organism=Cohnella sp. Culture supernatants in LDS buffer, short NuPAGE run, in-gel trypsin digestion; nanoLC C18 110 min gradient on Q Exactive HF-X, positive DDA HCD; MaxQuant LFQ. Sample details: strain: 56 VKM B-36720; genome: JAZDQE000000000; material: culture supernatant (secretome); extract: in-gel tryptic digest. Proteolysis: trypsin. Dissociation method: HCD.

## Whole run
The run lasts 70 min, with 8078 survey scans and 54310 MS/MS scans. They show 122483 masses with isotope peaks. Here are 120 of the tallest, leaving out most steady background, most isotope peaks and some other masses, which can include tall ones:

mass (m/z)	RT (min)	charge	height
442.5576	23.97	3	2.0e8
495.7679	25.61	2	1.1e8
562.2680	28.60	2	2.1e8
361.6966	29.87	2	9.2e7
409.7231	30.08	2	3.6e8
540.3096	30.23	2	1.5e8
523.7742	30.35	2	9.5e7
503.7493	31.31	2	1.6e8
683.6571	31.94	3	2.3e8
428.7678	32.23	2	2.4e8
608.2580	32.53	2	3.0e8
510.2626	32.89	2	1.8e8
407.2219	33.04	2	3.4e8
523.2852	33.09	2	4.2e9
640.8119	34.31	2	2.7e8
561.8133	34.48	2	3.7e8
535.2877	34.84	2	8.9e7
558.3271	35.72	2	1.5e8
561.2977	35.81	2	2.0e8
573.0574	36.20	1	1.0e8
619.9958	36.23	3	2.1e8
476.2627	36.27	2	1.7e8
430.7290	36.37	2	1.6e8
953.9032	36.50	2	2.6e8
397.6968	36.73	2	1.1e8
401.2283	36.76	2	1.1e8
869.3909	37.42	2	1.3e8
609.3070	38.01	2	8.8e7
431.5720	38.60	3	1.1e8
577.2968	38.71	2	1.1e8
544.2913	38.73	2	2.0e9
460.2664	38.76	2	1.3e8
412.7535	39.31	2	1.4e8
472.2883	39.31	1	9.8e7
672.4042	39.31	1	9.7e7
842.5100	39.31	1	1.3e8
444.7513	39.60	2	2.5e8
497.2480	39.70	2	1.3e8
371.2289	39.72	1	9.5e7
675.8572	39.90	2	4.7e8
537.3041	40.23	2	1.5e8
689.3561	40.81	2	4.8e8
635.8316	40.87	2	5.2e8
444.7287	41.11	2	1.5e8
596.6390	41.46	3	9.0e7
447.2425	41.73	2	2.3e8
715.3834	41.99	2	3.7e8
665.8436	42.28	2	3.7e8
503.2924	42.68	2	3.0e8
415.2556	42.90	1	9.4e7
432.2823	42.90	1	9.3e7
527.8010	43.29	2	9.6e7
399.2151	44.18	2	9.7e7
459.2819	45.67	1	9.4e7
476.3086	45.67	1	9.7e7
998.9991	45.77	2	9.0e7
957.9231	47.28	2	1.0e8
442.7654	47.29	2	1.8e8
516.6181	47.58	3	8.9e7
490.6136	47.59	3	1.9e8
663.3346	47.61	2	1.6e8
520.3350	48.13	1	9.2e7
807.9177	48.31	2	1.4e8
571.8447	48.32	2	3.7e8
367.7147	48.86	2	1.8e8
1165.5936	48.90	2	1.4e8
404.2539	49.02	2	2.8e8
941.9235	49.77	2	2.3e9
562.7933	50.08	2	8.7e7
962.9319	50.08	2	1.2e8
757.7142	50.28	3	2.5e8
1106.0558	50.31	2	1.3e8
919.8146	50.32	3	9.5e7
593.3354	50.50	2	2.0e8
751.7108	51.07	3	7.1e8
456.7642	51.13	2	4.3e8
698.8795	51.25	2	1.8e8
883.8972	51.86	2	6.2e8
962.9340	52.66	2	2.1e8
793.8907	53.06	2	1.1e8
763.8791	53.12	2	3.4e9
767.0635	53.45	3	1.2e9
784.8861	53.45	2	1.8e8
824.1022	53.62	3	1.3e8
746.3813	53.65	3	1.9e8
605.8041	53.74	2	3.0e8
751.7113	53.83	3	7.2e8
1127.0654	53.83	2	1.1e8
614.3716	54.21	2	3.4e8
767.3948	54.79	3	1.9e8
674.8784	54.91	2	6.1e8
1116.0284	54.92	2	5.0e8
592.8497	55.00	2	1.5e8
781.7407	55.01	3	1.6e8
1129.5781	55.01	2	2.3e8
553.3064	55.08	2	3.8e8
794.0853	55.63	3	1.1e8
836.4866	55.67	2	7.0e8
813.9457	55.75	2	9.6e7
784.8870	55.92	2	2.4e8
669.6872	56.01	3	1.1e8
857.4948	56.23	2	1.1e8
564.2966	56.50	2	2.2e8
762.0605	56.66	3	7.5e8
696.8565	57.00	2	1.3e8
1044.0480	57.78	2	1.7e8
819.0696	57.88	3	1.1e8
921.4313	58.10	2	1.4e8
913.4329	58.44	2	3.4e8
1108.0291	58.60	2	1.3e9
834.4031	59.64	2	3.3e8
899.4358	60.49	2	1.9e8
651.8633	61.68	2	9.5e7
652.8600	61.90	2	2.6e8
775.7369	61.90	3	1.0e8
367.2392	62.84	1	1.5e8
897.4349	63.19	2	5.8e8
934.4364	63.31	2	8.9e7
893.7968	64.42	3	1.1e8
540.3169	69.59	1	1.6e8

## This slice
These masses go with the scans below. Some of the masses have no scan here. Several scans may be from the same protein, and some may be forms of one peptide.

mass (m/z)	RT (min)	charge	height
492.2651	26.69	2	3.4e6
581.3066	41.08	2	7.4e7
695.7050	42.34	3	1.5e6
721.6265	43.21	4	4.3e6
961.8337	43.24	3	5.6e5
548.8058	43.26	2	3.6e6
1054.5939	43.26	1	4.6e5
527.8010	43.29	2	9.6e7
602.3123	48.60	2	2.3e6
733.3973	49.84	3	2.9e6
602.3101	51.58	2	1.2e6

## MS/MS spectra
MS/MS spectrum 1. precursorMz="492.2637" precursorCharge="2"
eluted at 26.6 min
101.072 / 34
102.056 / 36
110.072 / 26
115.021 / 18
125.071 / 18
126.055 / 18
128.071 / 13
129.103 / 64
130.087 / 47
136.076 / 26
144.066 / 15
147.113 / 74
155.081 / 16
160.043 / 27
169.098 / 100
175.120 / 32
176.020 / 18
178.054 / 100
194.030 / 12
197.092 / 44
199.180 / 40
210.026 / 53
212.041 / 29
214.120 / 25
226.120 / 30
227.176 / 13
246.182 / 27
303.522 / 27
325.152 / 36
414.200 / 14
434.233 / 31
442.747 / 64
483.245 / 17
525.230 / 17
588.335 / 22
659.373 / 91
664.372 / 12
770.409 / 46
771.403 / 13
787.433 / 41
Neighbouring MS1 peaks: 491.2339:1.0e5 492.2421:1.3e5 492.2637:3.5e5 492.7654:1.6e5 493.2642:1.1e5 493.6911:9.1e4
Fragment annotation: 147.113 (y1), 246.182 (y2), 588.335 (y5), 659.373 (y6), 787.433 (y7), 442.747 (y8^2+), 197.092 (b2), 325.152 (b3), 525.230 (b5), 129.103 (y1-18), 130.087 (y1-17), 770.409 (y7-17), 434.233 (y8-17^2+), 169.098 (a2), 214.120 (internal NV), 226.120 (internal PQ), 414.200 (internal AENV), 101.072 (Q immonium), 102.056 (E immonium)
Best match: [+42.0106]-GPQAENVVK (confidence 0.90)
Source protein: Cold-shock protein (KB449_26725, A0ABT6TNZ9, Cohnella hashimotonis)

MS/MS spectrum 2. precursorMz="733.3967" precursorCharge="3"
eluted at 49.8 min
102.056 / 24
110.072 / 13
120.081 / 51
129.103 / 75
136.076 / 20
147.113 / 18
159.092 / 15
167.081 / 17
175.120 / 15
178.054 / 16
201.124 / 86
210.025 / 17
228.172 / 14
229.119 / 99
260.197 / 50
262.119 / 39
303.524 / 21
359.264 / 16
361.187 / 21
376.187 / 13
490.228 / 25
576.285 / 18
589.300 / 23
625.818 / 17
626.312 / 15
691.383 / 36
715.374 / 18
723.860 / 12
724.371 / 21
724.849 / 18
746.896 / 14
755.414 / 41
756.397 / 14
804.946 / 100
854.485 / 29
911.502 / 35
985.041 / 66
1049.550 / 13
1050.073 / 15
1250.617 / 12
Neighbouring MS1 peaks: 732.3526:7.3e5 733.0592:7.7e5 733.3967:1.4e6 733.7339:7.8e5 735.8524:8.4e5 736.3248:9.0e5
Fragment annotation: 260.197 (y2), 359.264 (y3), 691.383 (y13^2+), 755.414 (y14^2+), 804.946 (y15^2+), 854.485 (y16^2+), 911.502 (y17^2+), 985.041 (y18^2+), 1049.550 (y19^2+), 229.119 (b2), 376.187 (b3), 490.228 (b4), 589.300 (b5), 746.896 (y14-17^2+), 201.124 (a2), 228.172 (internal VK), 262.119 (internal FN), 361.187 (internal FNV), 102.056 (E immonium), 120.081 (F immonium)
Best match: VEFNVVQGNRGPQAENVVKL with an M+1 precursor (confidence 0.90)
Source protein: Cold-shock protein (KB449_26725, A0ABT6TNZ9, Cohnella hashimotonis)

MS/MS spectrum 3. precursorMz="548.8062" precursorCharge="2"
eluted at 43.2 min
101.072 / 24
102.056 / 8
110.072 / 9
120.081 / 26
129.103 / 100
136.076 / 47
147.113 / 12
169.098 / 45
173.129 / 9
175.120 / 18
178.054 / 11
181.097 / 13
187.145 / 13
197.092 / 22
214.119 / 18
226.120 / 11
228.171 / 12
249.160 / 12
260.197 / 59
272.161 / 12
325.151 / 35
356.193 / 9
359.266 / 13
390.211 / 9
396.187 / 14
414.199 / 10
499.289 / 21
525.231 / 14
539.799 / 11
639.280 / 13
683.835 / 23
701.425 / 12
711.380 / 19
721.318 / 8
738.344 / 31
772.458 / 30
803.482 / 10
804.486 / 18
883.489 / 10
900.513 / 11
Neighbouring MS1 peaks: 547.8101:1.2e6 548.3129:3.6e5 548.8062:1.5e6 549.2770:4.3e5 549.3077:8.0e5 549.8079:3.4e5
Relative to scan 1, the neutral mass is about 113.09 Da heavier. The peaks in common include that scan's b2, b3 and b5. Moved by the same mass: that scan's y1 to 260.197 (y2 here), y2 to 359.266 (y3 here), y5 to 701.425 (y6 here), y6 to 772.458 (y7 here), y7 to 900.513 (y8 here).
Fragment annotation: 260.197 (y2), 359.266 (y3), 701.425 (y6), 772.458 (y7), 900.513 (y8), 499.289 (y9^2+), 197.092 (b2), 325.151 (b3), 396.187 (b4), 525.231 (b5), 639.280 (b6), 738.344 (b7), 883.489 (y8-17), 721.318 (b7-17), 169.098 (a2), 539.799 (p-18^2+), 214.119 (internal NV), 226.120 (internal PQ), 228.171 (internal VK), 414.199 (internal AENV), 101.072 (Q immonium), 102.056 (E immonium)
Best match: [+42.0106]-GPQAENVVKL (confidence 0.90)
Source protein: Cold-shock protein (KB449_26725, A0ABT6TNZ9, Cohnella hashimotonis)

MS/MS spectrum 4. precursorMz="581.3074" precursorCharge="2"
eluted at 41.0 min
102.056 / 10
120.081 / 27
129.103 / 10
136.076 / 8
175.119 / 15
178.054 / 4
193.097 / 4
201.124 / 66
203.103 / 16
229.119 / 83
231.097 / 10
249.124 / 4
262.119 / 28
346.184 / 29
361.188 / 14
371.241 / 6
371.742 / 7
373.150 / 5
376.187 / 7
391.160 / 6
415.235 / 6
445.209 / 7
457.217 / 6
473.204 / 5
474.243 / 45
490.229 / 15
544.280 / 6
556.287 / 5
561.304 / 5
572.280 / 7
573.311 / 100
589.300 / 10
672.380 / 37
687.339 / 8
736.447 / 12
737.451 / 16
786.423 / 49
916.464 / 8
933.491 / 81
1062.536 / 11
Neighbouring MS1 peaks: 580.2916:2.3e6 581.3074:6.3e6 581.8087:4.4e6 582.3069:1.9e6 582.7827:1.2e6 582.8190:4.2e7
Fragment annotation: 175.119 (y1), 346.184 (y3), 474.243 (y4), 573.311 (y5), 672.380 (y6), 786.423 (y7), 933.491 (y8), 1062.536 (y9), 229.119 (b2), 376.187 (b3), 490.229 (b4), 589.300 (b5), 457.217 (y4-17), 556.287 (y5-17), 916.464 (y8-17), 473.204 (b4-17), 201.124 (a2), 561.304 (a5), 262.119 (internal FN), 361.188 (internal FNV), 373.150 (internal EFN-18), 391.160 (internal EFN), 102.056 (E immonium), 120.081 (F immonium)
Best match: VEFNVVQGNR (confidence 0.99)
Source protein: Cold-shock protein (KB449_26725, A0ABT6TNZ9, Cohnella hashimotonis)

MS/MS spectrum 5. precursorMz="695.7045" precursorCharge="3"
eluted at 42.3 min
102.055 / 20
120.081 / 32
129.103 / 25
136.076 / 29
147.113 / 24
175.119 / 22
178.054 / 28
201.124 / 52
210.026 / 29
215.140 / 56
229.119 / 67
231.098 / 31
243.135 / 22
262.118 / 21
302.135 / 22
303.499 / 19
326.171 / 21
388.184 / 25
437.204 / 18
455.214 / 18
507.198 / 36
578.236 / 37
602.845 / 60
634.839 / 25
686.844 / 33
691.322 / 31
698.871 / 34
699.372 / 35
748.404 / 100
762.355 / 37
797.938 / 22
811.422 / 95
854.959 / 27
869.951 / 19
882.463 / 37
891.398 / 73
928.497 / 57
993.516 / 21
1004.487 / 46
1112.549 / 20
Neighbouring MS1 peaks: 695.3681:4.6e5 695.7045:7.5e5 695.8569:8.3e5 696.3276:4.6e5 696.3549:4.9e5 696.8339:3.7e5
Fragment annotation: 147.113 (y1), 634.839 (y12^2+), 698.871 (y13^2+), 748.404 (y14^2+), 797.938 (y15^2+), 854.959 (y16^2+), 928.497 (y17^2+), 229.119 (b2), 129.103 (y1-18), 201.124 (a2), 102.055 (E immonium), 120.081 (F immonium), 699.372 (y13^2+ 13C)
Best match: VEFNVVQGNRGPQAENVVK with an M+1 precursor (confidence 0.90)
Source protein: Cold-shock protein (KB449_26725, A0ABT6TNZ9, Cohnella hashimotonis)

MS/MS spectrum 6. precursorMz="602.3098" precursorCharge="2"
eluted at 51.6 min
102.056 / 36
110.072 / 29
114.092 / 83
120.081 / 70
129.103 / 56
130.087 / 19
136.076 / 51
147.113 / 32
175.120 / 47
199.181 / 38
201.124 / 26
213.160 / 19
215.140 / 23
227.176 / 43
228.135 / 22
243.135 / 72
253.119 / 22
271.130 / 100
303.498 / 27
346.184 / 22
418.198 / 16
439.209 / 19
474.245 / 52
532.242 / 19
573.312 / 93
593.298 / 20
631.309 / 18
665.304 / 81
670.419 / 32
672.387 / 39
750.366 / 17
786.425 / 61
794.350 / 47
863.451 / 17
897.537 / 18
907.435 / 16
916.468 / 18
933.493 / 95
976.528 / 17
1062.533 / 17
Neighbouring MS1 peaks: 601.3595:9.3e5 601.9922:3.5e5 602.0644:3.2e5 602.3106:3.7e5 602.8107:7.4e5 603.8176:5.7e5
Against scan 4, this peptide measures about 42.00 Da heavier. The peaks in common include scan 4's y1, y3, y4, y5, y6, y7, y8 and y9. Shifted by that mass: that scan's b2 to 271.130, b3 to 418.198, b4 to 532.242, b5 to 631.309.
Fragment annotation: 175.120 (y1), 346.184 (y3), 474.245 (y4), 573.312 (y5), 672.387 (y6), 786.425 (y7), 933.493 (y8), 1062.533 (y9), 271.130 (b2), 418.198 (b3), 532.242 (b4), 631.309 (b5), 916.468 (y8-17), 253.119 (b2-18), 114.092 (a1), 243.135 (a2), 228.135 (internal VQ), 102.056 (E immonium), 120.081 (F immonium)
Best match: [+42.0106]-VEFNVVQGNR (confidence 0.90)
Source protein: Cold-shock protein (KB449_26725, A0ABT6TNZ9, Cohnella hashimotonis)

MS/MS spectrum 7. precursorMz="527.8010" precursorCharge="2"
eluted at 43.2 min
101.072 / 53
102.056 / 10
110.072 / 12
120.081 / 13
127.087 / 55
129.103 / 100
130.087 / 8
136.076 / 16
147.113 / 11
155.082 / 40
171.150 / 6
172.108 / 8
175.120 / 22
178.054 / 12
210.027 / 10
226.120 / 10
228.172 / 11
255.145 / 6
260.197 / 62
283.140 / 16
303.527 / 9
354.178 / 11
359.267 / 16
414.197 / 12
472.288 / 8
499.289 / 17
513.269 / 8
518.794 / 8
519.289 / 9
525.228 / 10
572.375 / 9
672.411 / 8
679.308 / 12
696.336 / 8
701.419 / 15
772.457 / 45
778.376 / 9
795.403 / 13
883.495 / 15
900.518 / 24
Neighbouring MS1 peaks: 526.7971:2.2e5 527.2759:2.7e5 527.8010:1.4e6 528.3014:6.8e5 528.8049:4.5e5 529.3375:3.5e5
Against scan 3, this peptide measures about 42.01 Da lighter. Shared peaks include that scan's y2, y3, y6, y7, y8 and y9^2+. Shifted by that mass: scan 3's b2 to 155.082, b3 to 283.140, b4 to 354.178, b7 to 696.336.
Fragment annotation: 260.197 (y2), 359.267 (y3), 572.375 (y5), 701.419 (y6), 772.457 (y7), 900.518 (y8), 499.289 (y9^2+), 155.082 (b2), 283.140 (b3), 354.178 (b4), 696.336 (b7), 795.403 (b8), 883.495 (y8-17), 679.308 (b7-17), 778.376 (b8-17), 127.087 (a2), 255.145 (a3), 518.794 (p-18^2+), 519.289 (p-17^2+), 226.120 (internal PQ), 228.172 (internal VK), 414.197 (internal AENV), 101.072 (Q immonium), 102.056 (E immonium)
Best match: GPQAENVVKL (confidence 0.99)
Source protein: Cold-shock protein (KB449_26725, A0ABT6TNZ9, Cohnella hashimotonis)

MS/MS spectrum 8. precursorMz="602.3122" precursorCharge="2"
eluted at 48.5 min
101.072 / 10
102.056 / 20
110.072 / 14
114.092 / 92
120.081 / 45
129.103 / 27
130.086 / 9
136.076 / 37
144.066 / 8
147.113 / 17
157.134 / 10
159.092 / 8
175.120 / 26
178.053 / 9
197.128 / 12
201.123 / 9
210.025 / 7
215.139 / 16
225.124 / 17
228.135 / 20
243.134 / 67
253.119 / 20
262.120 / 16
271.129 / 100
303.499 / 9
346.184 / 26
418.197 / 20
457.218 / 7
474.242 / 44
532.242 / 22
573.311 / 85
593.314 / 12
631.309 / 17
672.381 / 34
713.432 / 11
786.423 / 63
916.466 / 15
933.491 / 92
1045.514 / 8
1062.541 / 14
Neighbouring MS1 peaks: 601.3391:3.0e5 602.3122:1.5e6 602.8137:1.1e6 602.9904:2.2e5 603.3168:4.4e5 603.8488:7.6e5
Same precursor as scan 6, but 3 min earlier. The peaks in common include scan 6's y1, y3, y4, y5, y6, y7, y8 and y9.
Fragment annotation: 175.120 (y1), 346.184 (y3), 474.242 (y4), 573.311 (y5), 672.381 (y6), 786.423 (y7), 933.491 (y8), 1062.541 (y9), 271.129 (b2), 418.197 (b3), 532.242 (b4), 631.309 (b5), 457.218 (y4-17), 916.466 (y8-17), 1045.514 (y9-17), 253.119 (b2-18), 114.092 (a1), 243.134 (a2), 228.135 (internal VQ), 262.120 (internal FN), 101.072 (Q immonium), 102.056 (E immonium), 120.081 (F immonium)
Best match: [+42.0106]-VEFNVVQGNR (confidence 0.85); alternatively something else (confidence 0.15)
Source protein: Cold-shock protein (KB449_26725, A0ABT6TNZ9, Cohnella hashimotonis)

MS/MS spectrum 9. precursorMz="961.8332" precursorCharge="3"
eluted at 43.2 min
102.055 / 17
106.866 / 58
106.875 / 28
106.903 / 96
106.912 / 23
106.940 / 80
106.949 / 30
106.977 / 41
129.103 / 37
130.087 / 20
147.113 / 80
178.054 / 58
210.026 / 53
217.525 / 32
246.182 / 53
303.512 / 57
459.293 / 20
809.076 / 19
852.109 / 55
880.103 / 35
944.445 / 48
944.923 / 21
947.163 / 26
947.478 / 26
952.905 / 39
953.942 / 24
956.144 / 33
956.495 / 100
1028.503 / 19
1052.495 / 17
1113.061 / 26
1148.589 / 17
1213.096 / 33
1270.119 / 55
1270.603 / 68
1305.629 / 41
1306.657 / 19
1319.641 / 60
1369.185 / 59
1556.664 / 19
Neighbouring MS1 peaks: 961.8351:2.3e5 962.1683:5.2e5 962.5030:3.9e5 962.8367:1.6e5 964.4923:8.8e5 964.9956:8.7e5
Fragment annotation: 147.113 (y1), 246.182 (y2), 459.293 (y4), 852.109 (y23^3+), 1028.503 (b9), 1113.061 (b20^2+), 1213.096 (b22^2+), 1270.119 (b23^2+), 1369.185 (b25^2+), 129.103 (y1-18), 130.087 (y1-17), 102.055 (E immonium)
Best match: TLDEGQRVEFNVVQGNRGPQAENVVK (confidence 0.90)
Source protein: Cold-shock protein (KB449_26725, A0ABT6TNZ9, Cohnella hashimotonis)

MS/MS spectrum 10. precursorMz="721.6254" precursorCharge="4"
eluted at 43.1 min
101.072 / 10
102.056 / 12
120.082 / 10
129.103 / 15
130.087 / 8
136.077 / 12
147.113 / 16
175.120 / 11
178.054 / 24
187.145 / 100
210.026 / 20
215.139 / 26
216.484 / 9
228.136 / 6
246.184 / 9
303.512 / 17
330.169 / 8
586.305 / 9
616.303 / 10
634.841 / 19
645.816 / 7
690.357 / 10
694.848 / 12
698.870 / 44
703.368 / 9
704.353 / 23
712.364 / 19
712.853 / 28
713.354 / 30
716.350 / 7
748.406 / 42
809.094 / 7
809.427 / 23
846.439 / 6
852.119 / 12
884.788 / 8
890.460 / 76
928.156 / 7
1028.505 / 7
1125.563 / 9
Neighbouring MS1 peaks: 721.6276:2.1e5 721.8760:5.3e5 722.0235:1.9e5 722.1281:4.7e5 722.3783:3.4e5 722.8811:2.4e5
Same neutral mass as scan 9, in a different charge state and at about the same time. Recurring here: that scan's b9, y1, y2 and y23^3+.
Fragment annotation: 147.113 (y1), 246.184 (y2), 634.841 (y12^2+), 698.870 (y13^2+), 748.406 (y14^2+), 809.094 (y22^3+), 852.119 (y23^3+), 890.460 (y24^3+), 928.156 (y25^3+), 215.139 (b2), 330.169 (b3), 1028.505 (b9), 694.848 (b12^2+), 129.103 (y1-18), 130.087 (y1-17), 690.357 (y13-17^2+), 846.439 (y16-17^2+), 187.145 (a2), 228.136 (internal VQ), 101.072 (Q immonium), 102.056 (E immonium), 120.082 (F immonium)
Best match: TLDEGQRVEFNVVQGNRGPQAENVVK (confidence 0.90)
Source protein: Cold-shock protein (KB449_26725, A0ABT6TNZ9, Cohnella hashimotonis)

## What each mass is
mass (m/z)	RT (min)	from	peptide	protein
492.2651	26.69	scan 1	[+42.0106]-GPQAENVVK	Cold-shock protein (A0ABT6TNZ9)
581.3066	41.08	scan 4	VEFNVVQGNR	Cold-shock protein (A0ABT6TNZ9)
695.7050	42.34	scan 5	VEFNVVQGNRGPQAENVVK with an M+1 precursor	Cold-shock protein (A0ABT6TNZ9)
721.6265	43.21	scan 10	TLDEGQRVEFNVVQGNRGPQAENVVK	Cold-shock protein (A0ABT6TNZ9)
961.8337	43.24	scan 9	TLDEGQRVEFNVVQGNRGPQAENVVK	Cold-shock protein (A0ABT6TNZ9)
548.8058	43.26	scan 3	[+42.0106]-GPQAENVVKL	Cold-shock protein (A0ABT6TNZ9)
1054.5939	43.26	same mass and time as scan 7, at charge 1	GPQAENVVKL	Cold-shock protein (A0ABT6TNZ9)
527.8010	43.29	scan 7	GPQAENVVKL	Cold-shock protein (A0ABT6TNZ9)
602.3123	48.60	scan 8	[+42.0106]-VEFNVVQGNR	Cold-shock protein (A0ABT6TNZ9)
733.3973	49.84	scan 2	VEFNVVQGNRGPQAENVVKL with an M+1 precursor	Cold-shock protein (A0ABT6TNZ9)
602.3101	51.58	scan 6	[+42.0106]-VEFNVVQGNR	Cold-shock protein (A0ABT6TNZ9)

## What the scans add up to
- Scans 1, 2, 3, 4, 5, 6, 7, 8, 9 and 10: 6 peptides of Cold-shock protein (KB449_26725, A0ABT6TNZ9, Cohnella hashimotonis). These scans cover residues 41-67 of its 67 residues.